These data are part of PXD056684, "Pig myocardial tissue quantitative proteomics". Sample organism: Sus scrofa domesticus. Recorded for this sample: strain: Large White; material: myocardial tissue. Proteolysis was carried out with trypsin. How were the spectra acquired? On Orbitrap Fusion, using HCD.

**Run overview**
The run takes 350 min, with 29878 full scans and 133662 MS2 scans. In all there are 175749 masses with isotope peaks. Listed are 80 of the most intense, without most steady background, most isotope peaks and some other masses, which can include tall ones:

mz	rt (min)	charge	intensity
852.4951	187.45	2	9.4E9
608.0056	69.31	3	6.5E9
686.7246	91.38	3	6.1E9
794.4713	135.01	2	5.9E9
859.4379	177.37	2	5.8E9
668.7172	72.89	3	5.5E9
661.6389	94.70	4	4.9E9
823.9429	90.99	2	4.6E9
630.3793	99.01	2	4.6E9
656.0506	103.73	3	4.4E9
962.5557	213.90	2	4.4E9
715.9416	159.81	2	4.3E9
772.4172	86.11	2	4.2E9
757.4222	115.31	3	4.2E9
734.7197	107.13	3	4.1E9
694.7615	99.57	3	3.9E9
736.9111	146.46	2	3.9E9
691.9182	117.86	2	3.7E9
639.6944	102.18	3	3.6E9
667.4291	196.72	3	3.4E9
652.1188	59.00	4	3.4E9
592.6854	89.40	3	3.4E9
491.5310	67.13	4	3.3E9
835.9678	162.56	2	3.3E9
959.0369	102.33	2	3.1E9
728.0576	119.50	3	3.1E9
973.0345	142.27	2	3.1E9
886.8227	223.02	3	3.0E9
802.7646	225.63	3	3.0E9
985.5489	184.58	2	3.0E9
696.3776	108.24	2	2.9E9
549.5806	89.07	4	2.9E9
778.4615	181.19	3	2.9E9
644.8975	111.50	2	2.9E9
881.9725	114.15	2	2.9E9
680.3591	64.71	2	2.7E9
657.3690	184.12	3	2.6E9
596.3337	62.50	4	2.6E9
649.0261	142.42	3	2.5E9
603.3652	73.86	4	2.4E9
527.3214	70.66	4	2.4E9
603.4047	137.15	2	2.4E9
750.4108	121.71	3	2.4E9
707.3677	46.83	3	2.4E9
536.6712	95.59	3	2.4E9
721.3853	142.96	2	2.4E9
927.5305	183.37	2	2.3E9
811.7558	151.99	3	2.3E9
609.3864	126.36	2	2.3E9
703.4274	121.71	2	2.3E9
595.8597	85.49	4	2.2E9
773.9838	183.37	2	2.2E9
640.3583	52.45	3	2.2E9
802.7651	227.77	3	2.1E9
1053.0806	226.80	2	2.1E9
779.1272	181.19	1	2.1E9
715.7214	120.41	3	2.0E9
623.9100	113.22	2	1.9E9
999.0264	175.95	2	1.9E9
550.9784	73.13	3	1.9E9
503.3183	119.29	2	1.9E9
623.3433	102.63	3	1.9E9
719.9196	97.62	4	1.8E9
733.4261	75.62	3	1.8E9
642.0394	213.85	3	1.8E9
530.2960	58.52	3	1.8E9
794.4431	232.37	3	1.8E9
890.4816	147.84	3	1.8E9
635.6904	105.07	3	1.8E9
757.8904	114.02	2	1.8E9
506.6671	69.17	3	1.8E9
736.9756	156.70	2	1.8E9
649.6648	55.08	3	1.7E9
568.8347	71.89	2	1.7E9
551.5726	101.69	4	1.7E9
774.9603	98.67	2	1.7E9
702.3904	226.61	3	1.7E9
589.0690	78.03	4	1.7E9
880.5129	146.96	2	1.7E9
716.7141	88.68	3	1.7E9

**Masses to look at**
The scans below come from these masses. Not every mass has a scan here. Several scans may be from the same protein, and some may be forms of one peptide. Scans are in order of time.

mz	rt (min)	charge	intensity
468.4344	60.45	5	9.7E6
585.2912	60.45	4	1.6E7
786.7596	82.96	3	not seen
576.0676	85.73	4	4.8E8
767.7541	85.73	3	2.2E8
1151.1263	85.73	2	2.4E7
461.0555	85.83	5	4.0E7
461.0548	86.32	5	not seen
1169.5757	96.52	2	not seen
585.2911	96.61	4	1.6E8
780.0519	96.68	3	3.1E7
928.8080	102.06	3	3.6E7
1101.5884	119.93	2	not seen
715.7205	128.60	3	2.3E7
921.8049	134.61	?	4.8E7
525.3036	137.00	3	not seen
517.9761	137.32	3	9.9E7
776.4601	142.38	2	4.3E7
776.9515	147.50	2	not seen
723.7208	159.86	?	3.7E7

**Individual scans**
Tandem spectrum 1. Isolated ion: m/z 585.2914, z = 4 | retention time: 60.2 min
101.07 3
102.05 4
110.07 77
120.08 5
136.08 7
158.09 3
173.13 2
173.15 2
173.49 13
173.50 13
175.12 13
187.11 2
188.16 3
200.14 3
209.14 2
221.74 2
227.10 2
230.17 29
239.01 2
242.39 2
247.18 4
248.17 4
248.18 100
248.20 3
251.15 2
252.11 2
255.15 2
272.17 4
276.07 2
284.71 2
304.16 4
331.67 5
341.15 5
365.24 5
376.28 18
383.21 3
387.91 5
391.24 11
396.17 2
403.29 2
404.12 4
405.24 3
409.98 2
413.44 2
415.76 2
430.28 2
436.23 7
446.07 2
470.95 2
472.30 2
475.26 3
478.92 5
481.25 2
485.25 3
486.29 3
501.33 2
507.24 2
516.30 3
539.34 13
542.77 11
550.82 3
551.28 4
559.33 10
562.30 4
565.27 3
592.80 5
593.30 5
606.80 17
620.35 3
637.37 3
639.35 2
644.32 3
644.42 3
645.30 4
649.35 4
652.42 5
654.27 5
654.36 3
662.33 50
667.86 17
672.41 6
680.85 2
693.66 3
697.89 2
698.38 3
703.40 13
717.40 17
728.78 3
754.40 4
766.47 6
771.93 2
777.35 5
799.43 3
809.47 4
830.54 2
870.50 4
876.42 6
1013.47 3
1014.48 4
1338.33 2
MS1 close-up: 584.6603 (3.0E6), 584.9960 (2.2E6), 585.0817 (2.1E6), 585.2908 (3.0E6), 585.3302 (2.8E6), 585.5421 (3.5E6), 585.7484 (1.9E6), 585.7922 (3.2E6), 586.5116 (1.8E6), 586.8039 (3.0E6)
Peak annotations:
y1	175.12
y3	436.23
y4	565.27
y5	662.33
y5^2	331.67
y6	777.35
y7	876.42
y8	1013.47
y8^2	507.24
b2	430.28
b3	559.33
b4	672.41
b5	809.47
b5^2	405.24
b6^2	485.25
b7^2	542.77
b8^2	606.80
y1-17	158.09
y5-18	644.32
y5-17	645.30
a4	644.42
int(PEN)	341.15
int(C[Carbamidomethyl]DQ)	404.12
immonium Q	101.07
immonium E	102.05
immonium H	110.07
immonium F	120.08
tag ion	230.17
Candidates, best first:
#1 [TMT6plex]-LSELHC[Carbamidomethyl]DQLHVDPENFR (prob. 0.99)
Source protein: Hemoglobin subunit beta (HBB, P02067) (or a close relative)

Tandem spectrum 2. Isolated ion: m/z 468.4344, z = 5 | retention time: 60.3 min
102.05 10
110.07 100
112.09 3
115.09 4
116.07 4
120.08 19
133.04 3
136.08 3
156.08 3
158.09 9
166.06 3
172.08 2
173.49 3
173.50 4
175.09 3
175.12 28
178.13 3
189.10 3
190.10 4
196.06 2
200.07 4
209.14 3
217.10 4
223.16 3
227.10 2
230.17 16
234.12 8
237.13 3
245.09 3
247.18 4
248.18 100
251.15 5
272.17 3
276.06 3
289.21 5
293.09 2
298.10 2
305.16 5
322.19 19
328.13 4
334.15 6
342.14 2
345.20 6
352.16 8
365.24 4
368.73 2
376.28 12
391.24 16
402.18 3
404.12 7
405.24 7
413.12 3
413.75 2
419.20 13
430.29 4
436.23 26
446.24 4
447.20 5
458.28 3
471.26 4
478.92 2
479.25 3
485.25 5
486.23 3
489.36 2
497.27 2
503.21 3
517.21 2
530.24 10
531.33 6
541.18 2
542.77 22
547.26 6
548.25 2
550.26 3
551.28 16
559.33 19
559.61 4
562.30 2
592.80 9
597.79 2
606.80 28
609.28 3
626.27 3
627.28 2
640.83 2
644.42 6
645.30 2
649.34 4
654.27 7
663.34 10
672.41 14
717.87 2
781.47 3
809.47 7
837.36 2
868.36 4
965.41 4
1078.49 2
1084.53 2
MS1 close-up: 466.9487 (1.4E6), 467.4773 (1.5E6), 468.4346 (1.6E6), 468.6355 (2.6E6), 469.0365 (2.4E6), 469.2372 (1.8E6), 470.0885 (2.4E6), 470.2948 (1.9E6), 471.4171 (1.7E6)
The same neutral mass as scan 1, in a different charge state and at about the same time. The peaks in common include scan 1's b4, b5, b5^2, b6^2, b7^2, b8^2, y1 and y3.
Peak annotations:
y1	175.12
y2	322.19
y3	436.23
b2	430.29
b3	559.33
b4	672.41
b5	809.47
b5^2	405.24
b6^2	485.25
b7	1084.53
b7^2	542.77
b8^2	606.80
b9^2	663.34
b12^3	559.61
y1-17	158.09
y2-17	305.16
y3-17	419.20
y4-18	547.26
y5-17	645.30
b8-18^2	597.79
a3	531.33
a4	644.42
a5	781.47
int(HV-28)	209.14
int(LH-28)	223.16
int(PE)	227.10
int(HV)	237.13
int(LH)	251.15
int(C[Carbamidomethyl]D)	276.06
int(HC[Carbamidomethyl])	298.10
int(HVD)	352.16
int(C[Carbamidomethyl]DQ)	404.12
int(HC[Carbamidomethyl]D)	413.12
int(C[Carbamidomethyl]DQL)	517.21
int(HC[Carbamidomethyl]DQ)	541.18
immonium E	102.05
immonium H	110.07
immonium R-17	112.09
immonium F	120.08
immonium C(cam)	133.04
tag ion	230.17
Candidates, best first:
#1 [TMT6plex]-LSELHC[Carbamidomethyl]DQLHVDPENFR (prob. 0.99)
Source protein: Hemoglobin subunit beta (HBB, P02067) (or a close relative)

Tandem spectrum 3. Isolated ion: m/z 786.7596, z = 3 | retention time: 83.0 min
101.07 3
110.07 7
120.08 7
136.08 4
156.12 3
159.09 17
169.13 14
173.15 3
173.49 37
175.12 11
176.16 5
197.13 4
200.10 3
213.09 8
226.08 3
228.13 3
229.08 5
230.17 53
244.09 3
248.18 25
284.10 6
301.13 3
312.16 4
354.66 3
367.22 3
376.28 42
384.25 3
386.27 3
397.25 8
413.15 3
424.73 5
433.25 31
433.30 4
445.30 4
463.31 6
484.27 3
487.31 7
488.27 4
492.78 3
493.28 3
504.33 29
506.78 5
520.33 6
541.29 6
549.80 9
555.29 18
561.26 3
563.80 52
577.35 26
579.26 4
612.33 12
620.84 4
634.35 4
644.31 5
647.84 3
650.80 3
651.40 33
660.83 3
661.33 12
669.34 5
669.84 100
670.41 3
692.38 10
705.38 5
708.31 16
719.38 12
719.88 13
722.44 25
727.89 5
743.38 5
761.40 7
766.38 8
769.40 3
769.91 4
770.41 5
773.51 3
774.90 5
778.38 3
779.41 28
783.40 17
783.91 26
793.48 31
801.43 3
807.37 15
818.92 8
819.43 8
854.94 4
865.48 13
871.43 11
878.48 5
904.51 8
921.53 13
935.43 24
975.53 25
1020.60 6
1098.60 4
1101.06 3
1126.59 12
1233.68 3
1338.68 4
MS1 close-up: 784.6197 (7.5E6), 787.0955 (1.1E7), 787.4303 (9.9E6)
Peak annotations:
y1	376.28
y2	504.33
y3	651.40
y4	722.44
y5	793.48
y6	921.53
y7	1020.60
b1	386.27
b5	865.48
b5^2	433.25
b6^2	506.78
b7	1126.59
b7^2	563.80
b8^2	612.33
b9	1338.68
b9^2	669.84
b10^2	719.38
b11^2	783.40
b12^2	818.92
y2-17	487.31
y6-17	904.51
b4-17^2	367.22
b5-17^2	424.73
b7-17^2	555.29
b9-18^2	660.83
b9-17^2	661.33
b11-17^2	774.90
a7	1098.60
int(QA)	200.10
int(PD)	213.09
int(VQ)	228.13
int(PDV)	312.16
immonium Q	101.07
immonium H	110.07
immonium F	120.08
tag ion	230.17
b10^2 iso1	719.88
b11^2 iso1	783.91
b12^2 iso1	819.43
Candidates, best first:
#1 [TMT6plex]-RLGH[Carbamidomethyl]DFNPDVQAAFQK[TMT6plex] (prob. 0.70)
#2 anything else (prob. 0.30)
Source protein: Hemoglobin subunit beta (HBB, P02067) (or a close relative), if the peptide is right

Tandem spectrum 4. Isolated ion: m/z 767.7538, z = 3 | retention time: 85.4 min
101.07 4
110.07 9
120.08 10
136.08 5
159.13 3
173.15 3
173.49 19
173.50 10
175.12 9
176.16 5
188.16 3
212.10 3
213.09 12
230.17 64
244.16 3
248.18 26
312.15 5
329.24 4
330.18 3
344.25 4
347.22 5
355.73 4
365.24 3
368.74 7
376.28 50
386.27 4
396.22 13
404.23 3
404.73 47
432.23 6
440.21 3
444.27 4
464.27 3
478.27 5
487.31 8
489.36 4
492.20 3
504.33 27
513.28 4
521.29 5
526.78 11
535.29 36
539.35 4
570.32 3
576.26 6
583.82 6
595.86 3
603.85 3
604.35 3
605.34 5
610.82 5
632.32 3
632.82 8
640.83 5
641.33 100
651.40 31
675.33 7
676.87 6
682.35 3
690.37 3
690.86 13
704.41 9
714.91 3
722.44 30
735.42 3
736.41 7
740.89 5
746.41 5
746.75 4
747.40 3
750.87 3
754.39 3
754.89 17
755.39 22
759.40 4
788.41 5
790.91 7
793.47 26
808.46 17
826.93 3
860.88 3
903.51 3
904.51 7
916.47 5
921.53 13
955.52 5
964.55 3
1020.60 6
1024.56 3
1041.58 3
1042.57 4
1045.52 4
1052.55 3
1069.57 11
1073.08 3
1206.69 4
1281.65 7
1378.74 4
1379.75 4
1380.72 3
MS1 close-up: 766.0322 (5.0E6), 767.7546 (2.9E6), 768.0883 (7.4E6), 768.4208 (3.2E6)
Peak annotations:
y1	376.28
y2	504.33
y3	651.40
y4	722.44
y5	793.47
y6	921.53
y7	1020.60
y11^2	747.40
b1	386.27
b4^2	347.22
b5	808.46
b5^2	404.73
b6	955.52
b6^2	478.27
b7	1069.57
b7^2	535.29
b8^2	583.82
b9	1281.65
b9^2	641.33
b10	1380.72
b10^2	690.86
b11^2	754.89
y2-17	487.31
y2-17^2	244.16
y6-17	904.51
b3-17	539.35
b5-17^2	396.22
b7-17	1052.55
b7-17^2	526.78
b9-18^2	632.32
b9-17^2	632.82
b10-17^2	682.35
a7	1041.58
int(NP)	212.10
int(PD)	213.09
int(PDV)	312.15
int(PDVQ)	440.21
immonium Q	101.07
immonium H	110.07
immonium F	120.08
tag ion	230.17
b11^2 iso1	755.39
Candidates, best first:
#1 [TMT6plex]-RLGHDFNPDVQAAFQK[TMT6plex] (prob. 0.99)
Source protein: Hemoglobin subunit beta (HBB, P02067) (or a close relative)

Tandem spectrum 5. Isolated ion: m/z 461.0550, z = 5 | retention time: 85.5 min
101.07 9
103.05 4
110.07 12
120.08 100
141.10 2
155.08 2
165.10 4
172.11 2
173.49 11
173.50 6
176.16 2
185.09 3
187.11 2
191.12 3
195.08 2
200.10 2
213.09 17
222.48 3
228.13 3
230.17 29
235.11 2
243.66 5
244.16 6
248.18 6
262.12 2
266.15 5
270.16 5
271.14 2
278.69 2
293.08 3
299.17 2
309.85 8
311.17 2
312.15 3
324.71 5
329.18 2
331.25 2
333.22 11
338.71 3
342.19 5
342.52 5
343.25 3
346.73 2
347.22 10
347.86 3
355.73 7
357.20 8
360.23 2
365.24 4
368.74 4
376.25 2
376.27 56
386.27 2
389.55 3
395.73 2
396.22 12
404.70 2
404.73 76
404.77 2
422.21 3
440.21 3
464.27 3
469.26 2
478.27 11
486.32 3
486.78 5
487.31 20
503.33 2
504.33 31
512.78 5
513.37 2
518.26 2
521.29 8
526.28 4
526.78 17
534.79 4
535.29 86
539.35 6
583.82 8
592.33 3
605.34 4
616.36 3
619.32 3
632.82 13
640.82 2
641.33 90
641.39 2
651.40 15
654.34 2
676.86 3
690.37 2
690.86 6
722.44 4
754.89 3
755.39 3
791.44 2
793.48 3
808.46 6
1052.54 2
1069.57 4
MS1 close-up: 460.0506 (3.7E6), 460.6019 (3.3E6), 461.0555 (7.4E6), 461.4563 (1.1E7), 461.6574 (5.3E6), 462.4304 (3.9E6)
The same neutral mass as scan 4, in a different charge state and at about the same time. The peaks in common include scan 4's b9^2, b10^2, b11^2, y1, y2, y3, y4 and y5.
Peak annotations:
y1	376.27
y2	504.33
y3	651.40
y4	722.44
y5	793.48
b1	386.27
b3^2	278.69
b4^2	347.22
b5	808.46
b5^2	404.73
b5^3	270.16
b6^2	478.27
b7	1069.57
b7^2	535.29
b7^3	357.20
b8^2	583.82
b8^3	389.55
b9^2	641.33
b10^2	690.86
b11^2	754.89
y2-18	486.32
y2-17	487.31
y2-17^2	244.16
b3-17	539.35
b4-17^2	338.71
b5-17	791.44
b5-18^2	395.73
b5-17^2	396.22
b6-18^2	469.26
b7-17	1052.54
b7-18^2	526.28
b7-17^2	526.78
b9-17^2	632.82
int(QA-28)	172.11
int(PD-28)	185.09
int(QA)	200.10
int(PD)	213.09
int(VQ)	228.13
int(FN)	262.12
int(QAA)	271.14
int(VQA)	299.17
int(PDV)	312.15
int(PDVQ)	440.21
immonium Q	101.07
immonium H	110.07
immonium F	120.08
tag ion	230.17
b11^2 iso1	755.39
Candidates, best first:
#1 [TMT6plex]-RLGHDFNPDVQAAFQK[TMT6plex] (prob. 0.99)
Source protein: Hemoglobin subunit beta (HBB, P02067) (or a close relative)

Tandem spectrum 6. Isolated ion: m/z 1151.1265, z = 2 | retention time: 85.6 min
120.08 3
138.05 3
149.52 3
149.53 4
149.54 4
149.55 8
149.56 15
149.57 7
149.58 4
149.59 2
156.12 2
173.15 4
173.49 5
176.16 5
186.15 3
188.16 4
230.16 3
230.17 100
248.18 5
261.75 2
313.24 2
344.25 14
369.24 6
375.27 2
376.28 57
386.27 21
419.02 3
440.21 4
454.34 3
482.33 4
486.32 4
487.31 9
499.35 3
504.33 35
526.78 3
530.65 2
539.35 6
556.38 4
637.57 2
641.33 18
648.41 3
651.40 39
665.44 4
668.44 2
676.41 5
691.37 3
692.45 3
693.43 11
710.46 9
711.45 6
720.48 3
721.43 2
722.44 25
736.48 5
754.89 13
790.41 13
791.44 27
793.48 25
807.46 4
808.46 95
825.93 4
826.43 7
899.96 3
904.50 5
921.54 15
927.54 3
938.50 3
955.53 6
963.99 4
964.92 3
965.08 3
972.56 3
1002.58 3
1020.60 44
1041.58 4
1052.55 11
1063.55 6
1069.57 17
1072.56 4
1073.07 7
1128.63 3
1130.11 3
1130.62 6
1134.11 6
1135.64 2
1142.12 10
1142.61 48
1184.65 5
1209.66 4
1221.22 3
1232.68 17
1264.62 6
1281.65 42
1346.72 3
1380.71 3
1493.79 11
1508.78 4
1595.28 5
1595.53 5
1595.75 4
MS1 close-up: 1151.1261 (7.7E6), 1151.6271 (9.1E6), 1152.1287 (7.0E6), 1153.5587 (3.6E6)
The same neutral mass as scan 5, in a different charge state and at about the same time. The peaks in common include that scan's b7, b9^2, b11^2, y1, y2, y3, y4 and y5.
Peak annotations:
y1	376.28
y2	504.33
y3	651.40
y4	722.44
y5	793.48
y6	921.54
y7	1020.60
y8	1135.64
y9	1232.68
y10	1346.72
y11	1493.79
b1	386.27
b2	499.35
b3	556.38
b4	693.43
b5	808.46
b6	955.53
b7	1069.57
b9	1281.65
b9^2	641.33
b10	1380.71
b11	1508.78
b11^2	754.89
b12^2	790.41
b13^2	825.93
y2-18	486.32
y2-17	487.31
y6-17	904.50
b2-17	482.33
b3-17	539.35
b4-17	676.41
b5-17	791.44
b6-17	938.50
b7-17	1052.55
b9-17	1264.62
a4	665.44
a6	927.54
a7	1041.58
prec-18^2	1142.12
prec-17^2	1142.61
int(PDVQ)	440.21
immonium F	120.08
tag ion	230.17
b13^2 iso1	826.43
Candidates, best first:
#1 [TMT6plex]-RLGHDFNPDVQAAFQK[TMT6plex] (prob. 0.99)
Source protein: Hemoglobin subunit beta (HBB, P02067) (or a close relative)

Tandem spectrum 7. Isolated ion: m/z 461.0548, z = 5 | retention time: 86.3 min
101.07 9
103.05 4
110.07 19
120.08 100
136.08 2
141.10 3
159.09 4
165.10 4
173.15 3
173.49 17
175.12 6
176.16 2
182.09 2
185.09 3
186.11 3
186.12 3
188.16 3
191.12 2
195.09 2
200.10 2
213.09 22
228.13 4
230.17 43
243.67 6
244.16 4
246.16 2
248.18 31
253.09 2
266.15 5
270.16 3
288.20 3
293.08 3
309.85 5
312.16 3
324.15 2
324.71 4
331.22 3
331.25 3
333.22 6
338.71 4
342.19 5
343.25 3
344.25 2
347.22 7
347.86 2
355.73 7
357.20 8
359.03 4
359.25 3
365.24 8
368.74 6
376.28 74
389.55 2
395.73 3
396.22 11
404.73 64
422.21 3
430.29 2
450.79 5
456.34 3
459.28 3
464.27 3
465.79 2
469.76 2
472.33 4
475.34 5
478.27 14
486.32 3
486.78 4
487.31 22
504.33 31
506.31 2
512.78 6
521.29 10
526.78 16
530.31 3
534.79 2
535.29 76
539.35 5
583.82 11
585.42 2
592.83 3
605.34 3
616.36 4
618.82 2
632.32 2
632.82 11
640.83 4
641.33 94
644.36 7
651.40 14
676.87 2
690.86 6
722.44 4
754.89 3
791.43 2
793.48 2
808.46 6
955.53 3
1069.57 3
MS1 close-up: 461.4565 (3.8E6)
The same neutral mass as scan 6, in a different charge state. The peaks in common include scan 6's b7, b9^2, b11^2, y1, y2, y3, y4 and y5.
Peak annotations:
y1	376.28
y2	504.33
y3	651.40
y4	722.44
y5	793.48
b4^2	347.22
b5	808.46
b5^2	404.73
b5^3	270.16
b6	955.53
b6^2	478.27
b7	1069.57
b7^2	535.29
b7^3	357.20
b8^2	583.82
b8^3	389.55
b9^2	641.33
b10^2	690.86
b11^2	754.89
y1-17	359.25
y2-18	486.32
y2-17	487.31
y2-17^2	244.16
b3-17	539.35
b4-17^2	338.71
b5-17	791.43
b5-18^2	395.73
b5-17^2	396.22
b6-17^2	469.76
b7-17^2	526.78
b9-18^2	632.32
b9-17^2	632.82
int(PD-28)	185.09
int(GH)	195.09
int(QA)	200.10
int(PD)	213.09
int(VQ)	228.13
int(HD)	253.09
int(PDV)	312.16
immonium Q	101.07
immonium H	110.07
immonium F	120.08
tag ion	230.17
Candidates, best first:
#1 [TMT6plex]-RLGHDFNPDVQAAFQK[TMT6plex] (prob. 0.99)
Source protein: Hemoglobin subunit beta (HBB, P02067) (or a close relative)

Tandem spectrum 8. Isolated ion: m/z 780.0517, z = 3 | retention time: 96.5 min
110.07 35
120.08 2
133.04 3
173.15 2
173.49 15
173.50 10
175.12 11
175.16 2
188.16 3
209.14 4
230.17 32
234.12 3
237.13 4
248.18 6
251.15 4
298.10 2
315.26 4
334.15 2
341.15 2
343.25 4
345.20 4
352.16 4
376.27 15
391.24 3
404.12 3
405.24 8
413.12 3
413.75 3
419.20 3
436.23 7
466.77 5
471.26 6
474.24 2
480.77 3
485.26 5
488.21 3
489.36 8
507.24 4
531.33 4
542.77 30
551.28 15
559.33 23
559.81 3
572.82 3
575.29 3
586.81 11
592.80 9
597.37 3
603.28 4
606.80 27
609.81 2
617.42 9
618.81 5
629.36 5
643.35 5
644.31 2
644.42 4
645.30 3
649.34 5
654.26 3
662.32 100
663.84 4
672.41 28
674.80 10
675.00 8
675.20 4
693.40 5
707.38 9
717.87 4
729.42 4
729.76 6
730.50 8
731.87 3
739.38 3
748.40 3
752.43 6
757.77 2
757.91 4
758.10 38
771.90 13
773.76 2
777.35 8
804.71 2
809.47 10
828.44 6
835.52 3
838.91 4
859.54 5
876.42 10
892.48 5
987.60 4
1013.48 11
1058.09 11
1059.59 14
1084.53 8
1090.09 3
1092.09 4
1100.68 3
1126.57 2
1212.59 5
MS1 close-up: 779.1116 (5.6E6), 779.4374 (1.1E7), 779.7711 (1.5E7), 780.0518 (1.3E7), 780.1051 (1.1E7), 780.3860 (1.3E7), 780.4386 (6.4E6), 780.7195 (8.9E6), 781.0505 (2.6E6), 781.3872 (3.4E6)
The same neutral mass as scan 2, at another charge, but 36 min later. Shared peaks include scan 2's b5, b5^2, b6^2, b7, b7^2, b8^2, y1 and y3.
Peak annotations:
y1	175.12
y3	436.23
y5	662.32
y6	777.35
y7	876.42
y8	1013.48
y8^2	507.24
y9	1126.57
b1	343.25
b3	559.33
b4	672.41
b5	809.47
b5^2	405.24
b6^2	485.26
b7	1084.53
b7^2	542.77
b8	1212.59
b8^2	606.80
b10^2	731.87
b12^2	838.91
y3-17	419.20
y5-18	644.31
y5-17	645.30
y10-18^2	618.81
a1	315.26
a3	531.33
a4	644.42
int(HV-28)	209.14
int(HV)	237.13
int(LH)	251.15
int(HC[Carbamidomethyl])	298.10
int(PEN)	341.15
int(HVD)	352.16
int(C[Carbamidomethyl]DQ)	404.12
int(HC[Carbamidomethyl]D)	413.12
int(PENF)	488.21
immonium H	110.07
immonium F	120.08
immonium C(cam)	133.04
tag ion	230.17
Candidates, best first:
#1 [TMT6plex]-LSELHC[Carbamidomethyl]DQLHVDPENFR (prob. 0.99)
Source protein: Hemoglobin subunit beta (HBB, P02067) (or a close relative)
Another precursor seems to contribute: [TMT6plex]-DEEK[TMT6plex]M[Oxidation]ELQEIQLK[TMT6plex], charge 3, m/z 779.44; its peaks: y1 376.27, b2 474.24, y2 489.36, b3 603.28, y3 617.42, y4 730.50, y5 859.54, y6 987.60, y7 1100.68

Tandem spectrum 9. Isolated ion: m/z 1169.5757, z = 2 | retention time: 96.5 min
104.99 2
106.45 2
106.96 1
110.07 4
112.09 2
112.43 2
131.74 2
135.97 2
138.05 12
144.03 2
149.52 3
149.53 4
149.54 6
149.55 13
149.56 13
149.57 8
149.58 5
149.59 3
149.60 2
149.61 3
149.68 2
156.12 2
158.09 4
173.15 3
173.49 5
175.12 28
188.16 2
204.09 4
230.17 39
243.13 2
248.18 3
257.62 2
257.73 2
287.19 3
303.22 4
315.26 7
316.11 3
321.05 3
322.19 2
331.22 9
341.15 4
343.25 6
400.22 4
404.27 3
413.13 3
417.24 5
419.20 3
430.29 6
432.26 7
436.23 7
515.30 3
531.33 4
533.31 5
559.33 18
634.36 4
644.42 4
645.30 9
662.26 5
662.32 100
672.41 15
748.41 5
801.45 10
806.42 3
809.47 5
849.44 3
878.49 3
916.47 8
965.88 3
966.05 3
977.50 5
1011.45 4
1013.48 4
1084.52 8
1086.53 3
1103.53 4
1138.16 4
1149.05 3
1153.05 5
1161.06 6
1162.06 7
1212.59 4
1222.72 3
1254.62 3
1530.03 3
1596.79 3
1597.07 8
Same neutral mass as scan 1, at another charge, but 36 min later. Recurring here: scan 1's b2, b3, b4, b5, y1, y3, y5 and y8.
Peak annotations:
y1	175.12
y2	322.19
y3	436.23
y5	662.32
y8	1013.48
y10	1254.62
b1	343.25
b2	430.29
b3	559.33
b4	672.41
b5	809.47
b7	1084.52
b8	1212.59
y1-17	158.09
y3-17	419.20
y5-17	645.30
a1	315.26
a3	531.33
a4	644.42
prec-17^2	1161.06
int(EL)	243.13
int(PEN)	341.15
immonium H	110.07
immonium R-17	112.09
tag ion	230.17
Candidates, best first:
#1 [TMT6plex]-LSELHC[Carbamidomethyl]DQLHVDPENFR (prob. 0.99)
Source protein: Hemoglobin subunit beta (HBB, P02067) (or a close relative)

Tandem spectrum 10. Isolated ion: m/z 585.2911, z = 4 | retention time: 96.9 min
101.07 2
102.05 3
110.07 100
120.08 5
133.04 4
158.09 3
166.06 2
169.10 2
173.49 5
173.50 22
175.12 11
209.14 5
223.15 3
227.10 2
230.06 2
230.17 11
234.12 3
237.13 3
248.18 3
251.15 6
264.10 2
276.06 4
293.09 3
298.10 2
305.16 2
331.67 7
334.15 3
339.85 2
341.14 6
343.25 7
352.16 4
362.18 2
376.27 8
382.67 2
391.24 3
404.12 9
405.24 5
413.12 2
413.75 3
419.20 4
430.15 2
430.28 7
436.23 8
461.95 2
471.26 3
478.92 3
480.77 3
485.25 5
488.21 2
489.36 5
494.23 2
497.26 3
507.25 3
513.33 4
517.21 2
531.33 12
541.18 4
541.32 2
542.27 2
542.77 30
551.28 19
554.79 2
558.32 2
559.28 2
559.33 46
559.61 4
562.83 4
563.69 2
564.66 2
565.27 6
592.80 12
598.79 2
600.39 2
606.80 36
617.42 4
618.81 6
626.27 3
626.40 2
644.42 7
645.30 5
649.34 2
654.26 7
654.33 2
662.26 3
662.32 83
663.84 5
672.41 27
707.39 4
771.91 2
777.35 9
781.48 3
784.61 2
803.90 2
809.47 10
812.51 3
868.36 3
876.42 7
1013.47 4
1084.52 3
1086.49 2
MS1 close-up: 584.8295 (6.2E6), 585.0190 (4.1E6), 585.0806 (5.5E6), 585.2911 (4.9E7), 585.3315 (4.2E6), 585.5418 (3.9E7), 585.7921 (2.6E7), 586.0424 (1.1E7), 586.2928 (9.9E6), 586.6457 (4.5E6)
The same neutral mass as scan 2, at another charge, but 37 min later. Recurring here: that scan's b5^2, b6^2, b7, b7^2, b8^2, b12^3, y1 and y3.
Peak annotations:
y1	175.12
y3	436.23
y4	565.27
y5	662.32
y5^2	331.67
y6	777.35
y7	876.42
y8	1013.47
y8^2	507.25
b1	343.25
b2	430.28
b3	559.33
b4	672.41
b5	809.47
b5^2	405.24
b6^2	485.25
b7	1084.52
b7^2	542.77
b8^2	606.80
b12^3	559.61
y1-17	158.09
y2-17	305.16
y3-17	419.20
y5-17	645.30
y10-18^2	618.81
b3-18	541.32
b9-18^2	654.33
a3	531.33
a4	644.42
a5	781.48
int(HV-28)	209.14
int(LH-28)	223.15
int(PE)	227.10
int(HV)	237.13
int(LH)	251.15
int(C[Carbamidomethyl]D)	276.06
int(HC[Carbamidomethyl])	298.10
int(PEN)	341.14
int(HVD)	352.16
int(C[Carbamidomethyl]DQ)	404.12
int(HC[Carbamidomethyl]D)	413.12
int(PENF)	488.21
int(DQLH)	494.23
int(C[Carbamidomethyl]DQL)	517.21
int(HC[Carbamidomethyl]DQ)	541.18
immonium Q	101.07
immonium E	102.05
immonium H	110.07
immonium F	120.08
immonium C(cam)	133.04
tag ion	230.17
Candidates, best first:
#1 [TMT6plex]-LSELHC[Carbamidomethyl]DQLHVDPENFR (prob. 0.99)
Source protein: Hemoglobin subunit beta (HBB, P02067) (or a close relative)

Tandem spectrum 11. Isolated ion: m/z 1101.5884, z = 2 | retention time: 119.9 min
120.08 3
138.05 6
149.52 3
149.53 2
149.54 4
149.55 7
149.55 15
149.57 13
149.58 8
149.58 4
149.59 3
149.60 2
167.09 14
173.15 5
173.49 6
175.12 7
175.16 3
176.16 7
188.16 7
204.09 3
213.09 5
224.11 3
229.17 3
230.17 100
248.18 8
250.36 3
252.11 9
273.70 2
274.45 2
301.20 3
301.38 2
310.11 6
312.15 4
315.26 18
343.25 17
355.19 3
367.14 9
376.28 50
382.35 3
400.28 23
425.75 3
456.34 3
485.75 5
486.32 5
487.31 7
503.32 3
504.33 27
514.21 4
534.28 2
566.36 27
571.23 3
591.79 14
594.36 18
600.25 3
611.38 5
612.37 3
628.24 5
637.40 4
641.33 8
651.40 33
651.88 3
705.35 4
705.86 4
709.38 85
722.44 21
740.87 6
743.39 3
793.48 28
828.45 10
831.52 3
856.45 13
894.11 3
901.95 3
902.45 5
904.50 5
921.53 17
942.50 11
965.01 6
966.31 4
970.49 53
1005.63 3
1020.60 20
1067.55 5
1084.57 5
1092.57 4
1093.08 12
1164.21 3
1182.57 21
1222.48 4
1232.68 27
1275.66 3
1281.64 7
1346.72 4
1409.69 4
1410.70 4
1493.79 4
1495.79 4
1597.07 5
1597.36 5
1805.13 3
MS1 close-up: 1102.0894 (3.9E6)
Relative to scan 7, the neutral mass is about 99.08 Da lighter. Recurring here: scan 7's y1, y2, y3, y4 and y5. Moved by the same mass, divided by the ion's charge: scan 7's b5 to 709.38 (b4 here), b6 to 856.45 (b5 here), b7 to 970.49 (b6 here), b8^2 to 534.28 (b7^2 here), b9^2 to 591.79 (b8^2 here).
Peak annotations:
y1	376.28
y2	504.33
y3	651.40
y4	722.44
y5	793.48
y6	921.53
y7	1020.60
y9	1232.68
y10	1346.72
y11	1493.79
y13^2	901.95
b1	343.25
b2	400.28
b3	594.36
b4	709.38
b5	856.45
b6	970.49
b7	1067.55
b7^2	534.28
b8	1182.57
b8^2	591.79
b9	1281.64
b9^2	641.33
b10	1409.69
b10^2	705.35
b11^2	740.87
y2-18	486.32
y2-17	487.31
y6-17	904.50
a1	315.26
a3	566.36
a5	828.45
a6	942.50
prec-17^2	1093.08
int(PD)	213.09
int(GH[Carbamidomethyl]-28)	224.11
int(GH[Carbamidomethyl])	252.11
int(H[Carbamidomethyl]D)	310.11
int(PDV)	312.15
int(GH[Carbamidomethyl]D)	367.14
int(GH[Carbamidomethyl]DF)	514.21
int(H[Carbamidomethyl]DFN)	571.23
immonium F	120.08
tag ion	230.17
b10^2 iso1	705.86
y13^2 iso1	902.45
b10 iso1	1410.70
Candidates, best first:
#1 [TMT6plex]-LGH[Carbamidomethyl]DFNPDVQAAFQK[TMT6plex] (prob. 0.75)
#2 anything else (prob. 0.25)
Source protein: Hemoglobin subunit beta (HBB, P02067) (or a close relative), if the peptide is right

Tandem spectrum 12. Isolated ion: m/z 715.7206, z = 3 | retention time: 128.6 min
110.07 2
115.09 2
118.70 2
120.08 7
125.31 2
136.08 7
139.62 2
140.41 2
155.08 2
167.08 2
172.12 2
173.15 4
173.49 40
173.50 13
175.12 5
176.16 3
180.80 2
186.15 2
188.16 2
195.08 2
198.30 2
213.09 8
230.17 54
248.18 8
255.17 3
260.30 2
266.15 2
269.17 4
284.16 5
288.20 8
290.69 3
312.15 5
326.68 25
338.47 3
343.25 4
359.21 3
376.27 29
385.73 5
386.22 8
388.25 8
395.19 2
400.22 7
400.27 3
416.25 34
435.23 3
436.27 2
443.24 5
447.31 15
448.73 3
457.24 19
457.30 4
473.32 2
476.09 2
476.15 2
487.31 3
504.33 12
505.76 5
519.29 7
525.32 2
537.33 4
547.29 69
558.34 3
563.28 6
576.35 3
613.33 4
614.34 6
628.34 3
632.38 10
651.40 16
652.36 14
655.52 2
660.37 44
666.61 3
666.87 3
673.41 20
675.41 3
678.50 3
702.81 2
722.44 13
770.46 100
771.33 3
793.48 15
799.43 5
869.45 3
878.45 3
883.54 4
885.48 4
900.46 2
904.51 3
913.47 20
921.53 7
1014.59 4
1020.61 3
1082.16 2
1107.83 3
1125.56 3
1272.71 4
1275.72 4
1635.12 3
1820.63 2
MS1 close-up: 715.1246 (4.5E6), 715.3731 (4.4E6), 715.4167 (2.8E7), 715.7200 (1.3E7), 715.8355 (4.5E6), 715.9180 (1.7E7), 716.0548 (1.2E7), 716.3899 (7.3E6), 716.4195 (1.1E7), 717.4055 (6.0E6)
Compared with scan 7, this peptide measures about 156.10 Da lighter. The peaks in common include that scan's y1, y2, y3, y4 and y5. Moved by the same mass, divided by the ion's charge: scan 7's b4^2 to 269.17 (b3^2 here), b5 to 652.36 (b4 here), b5^2 to 326.68 (b4^2 here), b6 to 799.43 (b5 here), b6^2 to 400.22 (b5^2 here).
Peak annotations:
y1	376.27
y2	504.33
y3	651.40
y4	722.44
y5	793.48
y6	921.53
y7	1020.61
b1	343.25
b2	400.27
b3	537.33
b3^2	269.17
b4	652.36
b4^2	326.68
b5	799.43
b5^2	400.22
b6	913.47
b6^2	457.24
b7^2	505.76
b8	1125.56
b8^2	563.28
y2-17	487.31
y6-17	904.51
b6-17^2	448.73
a6	885.48
int(PDV)	312.15
immonium H	110.07
immonium F	120.08
tag ion	230.17
Candidates, best first:
#1 [TMT6plex]-LGHDFNPDVQAAFQK[TMT6plex] (prob. 0.99)
Source protein: Hemoglobin subunit beta (HBB, P02067) (or a close relative)

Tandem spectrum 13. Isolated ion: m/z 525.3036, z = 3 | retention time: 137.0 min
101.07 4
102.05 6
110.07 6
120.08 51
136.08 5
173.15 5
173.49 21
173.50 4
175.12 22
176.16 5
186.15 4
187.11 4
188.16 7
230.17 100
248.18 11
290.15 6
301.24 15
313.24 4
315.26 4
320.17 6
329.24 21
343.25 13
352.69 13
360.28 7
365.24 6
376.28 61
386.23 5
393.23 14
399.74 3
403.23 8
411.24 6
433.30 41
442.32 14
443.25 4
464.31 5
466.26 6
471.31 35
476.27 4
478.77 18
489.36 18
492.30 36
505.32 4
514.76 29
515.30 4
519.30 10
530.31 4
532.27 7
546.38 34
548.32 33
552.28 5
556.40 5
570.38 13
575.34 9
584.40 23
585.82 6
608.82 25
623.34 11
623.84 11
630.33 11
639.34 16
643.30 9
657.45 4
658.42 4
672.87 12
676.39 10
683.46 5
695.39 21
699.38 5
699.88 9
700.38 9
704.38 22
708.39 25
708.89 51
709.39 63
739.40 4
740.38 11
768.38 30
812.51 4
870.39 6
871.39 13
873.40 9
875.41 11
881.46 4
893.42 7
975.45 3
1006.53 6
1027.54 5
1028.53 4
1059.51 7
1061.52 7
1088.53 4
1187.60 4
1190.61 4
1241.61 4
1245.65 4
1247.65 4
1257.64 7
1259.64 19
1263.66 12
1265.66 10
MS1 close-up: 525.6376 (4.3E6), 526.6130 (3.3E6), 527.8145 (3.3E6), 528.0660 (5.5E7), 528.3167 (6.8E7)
Peak annotations:
y1	376.28
y2	489.36
y3	546.38
y9^2	623.34
b1	329.24
b2	442.32
b3	570.38
b7	1028.53
a1	301.24
prec-18^3	519.30
immonium Q	101.07
immonium F	120.08
tag ion	230.17
y9^2 iso1	623.84
Candidates, best first:
#1 [TMT6plex]-VLQSFSDGLK[TMT6plex] + a sodium ion in place of a proton (+21.982 Da) (site open) (prob. 0.90)
Source protein: Hemoglobin subunit beta (HBB, P02067) (or a close relative)

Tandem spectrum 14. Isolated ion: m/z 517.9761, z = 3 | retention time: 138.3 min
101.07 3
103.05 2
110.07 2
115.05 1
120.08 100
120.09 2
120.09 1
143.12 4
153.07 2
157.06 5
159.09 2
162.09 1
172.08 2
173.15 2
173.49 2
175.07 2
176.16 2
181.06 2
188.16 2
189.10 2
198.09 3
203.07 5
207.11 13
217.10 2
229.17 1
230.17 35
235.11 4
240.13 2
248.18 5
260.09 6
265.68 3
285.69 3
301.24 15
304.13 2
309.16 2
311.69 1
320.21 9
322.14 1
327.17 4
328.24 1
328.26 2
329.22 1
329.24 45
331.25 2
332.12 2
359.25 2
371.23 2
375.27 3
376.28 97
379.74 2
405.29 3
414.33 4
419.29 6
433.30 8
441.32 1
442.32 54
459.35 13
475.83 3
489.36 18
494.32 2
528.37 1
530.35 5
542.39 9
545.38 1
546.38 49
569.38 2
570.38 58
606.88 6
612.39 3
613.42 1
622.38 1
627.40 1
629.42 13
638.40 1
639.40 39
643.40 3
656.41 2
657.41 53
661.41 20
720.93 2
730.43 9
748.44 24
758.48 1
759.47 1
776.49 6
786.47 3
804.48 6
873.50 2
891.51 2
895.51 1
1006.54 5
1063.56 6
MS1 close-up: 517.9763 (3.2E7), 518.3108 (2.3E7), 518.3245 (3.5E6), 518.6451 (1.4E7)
Relative to scan 13, the neutral mass is about 21.98 Da lighter. Recurring here: that scan's b1, b2, b3, y1, y2 and y3. Moved by the same mass: scan 13's b7 to 1006.54.
Peak annotations:
y1	376.28
y2	489.36
y3	546.38
y4	661.41
y5	748.44
y6	895.51
b1	329.24
b2	442.32
b3	570.38
b4	657.41
b5	804.48
b6	891.51
b7	1006.54
b8	1063.56
y1-17	359.25
y3-18	528.37
y4-18	643.40
y5-18	730.43
b4-18	639.40
b5-18	786.47
b6-18	873.50
a1	301.24
a2	414.33
a3	542.39
a4	629.42
a5	776.49
int(SD-28)	175.07
int(SD)	203.07
int(SF-28)	207.11
int(SF-18)	217.10
int(SF)	235.11
int(SDG)	260.09
int(SFS-18)	304.13
int(SFS)	322.14
immonium Q	101.07
immonium F	120.08
tag ion	230.17
Candidates, best first:
#1 [TMT6plex]-VLQSFSDGLK[TMT6plex] (prob. 0.99)
Source protein: Hemoglobin subunit beta (HBB, P02067) (or a close relative)

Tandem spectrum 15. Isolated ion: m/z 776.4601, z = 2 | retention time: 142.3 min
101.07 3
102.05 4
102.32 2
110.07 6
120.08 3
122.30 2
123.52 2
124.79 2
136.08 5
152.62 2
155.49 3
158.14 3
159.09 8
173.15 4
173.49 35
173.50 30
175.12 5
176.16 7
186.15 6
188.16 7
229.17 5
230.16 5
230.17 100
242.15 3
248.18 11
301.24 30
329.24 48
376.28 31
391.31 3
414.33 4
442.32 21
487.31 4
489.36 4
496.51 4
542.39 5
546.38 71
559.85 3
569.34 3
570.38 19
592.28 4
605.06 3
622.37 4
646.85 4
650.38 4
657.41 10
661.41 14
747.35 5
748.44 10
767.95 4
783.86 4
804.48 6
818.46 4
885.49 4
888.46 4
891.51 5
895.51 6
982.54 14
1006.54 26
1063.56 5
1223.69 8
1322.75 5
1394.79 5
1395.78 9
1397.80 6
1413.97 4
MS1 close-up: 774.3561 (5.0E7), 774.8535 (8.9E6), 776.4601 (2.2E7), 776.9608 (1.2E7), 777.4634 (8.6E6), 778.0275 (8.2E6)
Same neutral mass as scan 14, in a different charge state, but 4 min later. Shared peaks include that scan's b7, b8, y1, y2, y3, y4, y5 and y6.
Peak annotations:
y1	376.28
y2	489.36
y3	546.38
y4	661.41
y5	748.44
y6	895.51
y7	982.54
y9	1223.69
b1	329.24
b2	442.32
b3	570.38
b4	657.41
b5	804.48
b6	891.51
b7	1006.54
b8	1063.56
a1	301.24
a2	414.33
a3	542.39
prec-17^2	767.95
int(LQ)	242.15
immonium Q	101.07
immonium F	120.08
tag ion	230.17
Candidates, best first:
#1 [TMT6plex]-VLQSFSDGLK[TMT6plex] (prob. 0.99)
Source protein: Hemoglobin subunit beta (HBB, P02067) (or a close relative)

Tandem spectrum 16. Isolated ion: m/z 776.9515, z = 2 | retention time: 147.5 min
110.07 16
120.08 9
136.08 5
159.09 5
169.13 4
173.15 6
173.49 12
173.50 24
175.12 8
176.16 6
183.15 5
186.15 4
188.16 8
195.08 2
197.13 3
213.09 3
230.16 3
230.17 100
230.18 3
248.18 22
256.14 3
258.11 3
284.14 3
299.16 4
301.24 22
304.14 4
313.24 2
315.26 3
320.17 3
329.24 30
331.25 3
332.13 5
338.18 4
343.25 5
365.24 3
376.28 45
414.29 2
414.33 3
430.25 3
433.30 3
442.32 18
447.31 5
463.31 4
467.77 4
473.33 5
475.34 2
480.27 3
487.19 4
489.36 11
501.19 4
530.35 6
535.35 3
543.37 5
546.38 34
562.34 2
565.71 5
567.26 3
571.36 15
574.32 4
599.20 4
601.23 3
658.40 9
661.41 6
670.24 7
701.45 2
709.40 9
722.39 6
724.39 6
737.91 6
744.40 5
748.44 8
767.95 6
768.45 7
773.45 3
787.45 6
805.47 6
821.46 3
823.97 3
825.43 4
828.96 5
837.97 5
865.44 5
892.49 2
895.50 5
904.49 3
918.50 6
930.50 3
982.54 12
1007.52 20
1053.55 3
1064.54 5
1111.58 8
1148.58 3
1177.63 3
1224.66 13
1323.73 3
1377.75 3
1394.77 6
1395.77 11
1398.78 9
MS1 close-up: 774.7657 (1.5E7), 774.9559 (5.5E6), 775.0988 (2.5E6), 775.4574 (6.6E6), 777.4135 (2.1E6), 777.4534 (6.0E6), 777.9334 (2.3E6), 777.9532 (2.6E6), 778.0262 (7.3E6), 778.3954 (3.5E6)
Against scan 14, the neutral mass is about 0.98 Da heavier. The peaks in common include scan 14's b1, b2, y1, y2, y3, y4, y5 and y6. Moved by the same mass: that scan's b3 to 571.36, b4 to 658.40, b5 to 805.47, b6 to 892.49, b7 to 1007.52.
Peak annotations:
y1	376.28
y2	489.36
y3	546.38
y4	661.41
y5	748.44
y6	895.50
y7	982.54
y8	1111.58
y9	1224.66
b1	329.24
b2	442.32
b3	571.36
b4	658.40
b5	805.47
b6	892.49
b7	1007.52
b8	1064.54
b9	1177.63
b5-18	787.45
a1	301.24
a2	414.33
a3	543.37
prec-18^2	767.95
prec-17^2	768.45
immonium F	120.08
tag ion	230.17
Candidates, best first:
#1 [TMT6plex]-VLQ[Deamidated]SFSDGLK[TMT6plex] (prob. 0.99)
Source protein: Hemoglobin subunit beta (HBB, P02067) (or a close relative)

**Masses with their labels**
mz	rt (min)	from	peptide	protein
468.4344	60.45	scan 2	[TMT6plex]-LSELHC[Carbamidomethyl]DQLHVDPENFR	HBB (or a close relative)
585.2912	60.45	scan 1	[TMT6plex]-LSELHC[Carbamidomethyl]DQLHVDPENFR	HBB (or a close relative)
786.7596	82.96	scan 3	[TMT6plex]-RLGH[Carbamidomethyl]DFNPDVQAAFQK[TMT6plex] (uncertain)	HBB (or a close relative), if the peptide is right
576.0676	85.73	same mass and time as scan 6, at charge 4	[TMT6plex]-RLGHDFNPDVQAAFQK[TMT6plex]	HBB (or a close relative)
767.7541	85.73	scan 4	[TMT6plex]-RLGHDFNPDVQAAFQK[TMT6plex]	HBB (or a close relative)
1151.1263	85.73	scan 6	[TMT6plex]-RLGHDFNPDVQAAFQK[TMT6plex]	HBB (or a close relative)
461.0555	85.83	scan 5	[TMT6plex]-RLGHDFNPDVQAAFQK[TMT6plex]	HBB (or a close relative)
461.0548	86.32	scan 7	[TMT6plex]-RLGHDFNPDVQAAFQK[TMT6plex]	HBB (or a close relative)
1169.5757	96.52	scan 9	[TMT6plex]-LSELHC[Carbamidomethyl]DQLHVDPENFR	HBB (or a close relative)
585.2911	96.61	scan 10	[TMT6plex]-LSELHC[Carbamidomethyl]DQLHVDPENFR	HBB (or a close relative)
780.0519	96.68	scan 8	[TMT6plex]-LSELHC[Carbamidomethyl]DQLHVDPENFR	HBB (or a close relative)
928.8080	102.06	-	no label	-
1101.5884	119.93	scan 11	[TMT6plex]-LGH[Carbamidomethyl]DFNPDVQAAFQK[TMT6plex] (uncertain)	HBB (or a close relative), if the peptide is right
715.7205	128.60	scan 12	[TMT6plex]-LGHDFNPDVQAAFQK[TMT6plex]	HBB (or a close relative)
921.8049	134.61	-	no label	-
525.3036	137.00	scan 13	[TMT6plex]-VLQSFSDGLK[TMT6plex] + a sodium ion in place of a proton (+21.982 Da) (site open)	HBB (or a close relative)
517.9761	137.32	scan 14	[TMT6plex]-VLQSFSDGLK[TMT6plex]	HBB (or a close relative)
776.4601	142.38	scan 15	[TMT6plex]-VLQSFSDGLK[TMT6plex]	HBB (or a close relative)
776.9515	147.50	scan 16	[TMT6plex]-VLQ[Deamidated]SFSDGLK[TMT6plex]	HBB (or a close relative)
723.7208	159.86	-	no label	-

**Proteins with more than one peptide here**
- Scans 1, 2, 4, 5, 6, 7, 8, 9, 10, 12, 13, 14, 15 and 16: 4 peptides of Hemoglobin subunit beta (HBB, P02067). These scans cover residues 68-77, 89-105 and 118-133 of its 147 residues. 2 of the peptides could also come from a close relative. Scans 3 and 11 may belong here too.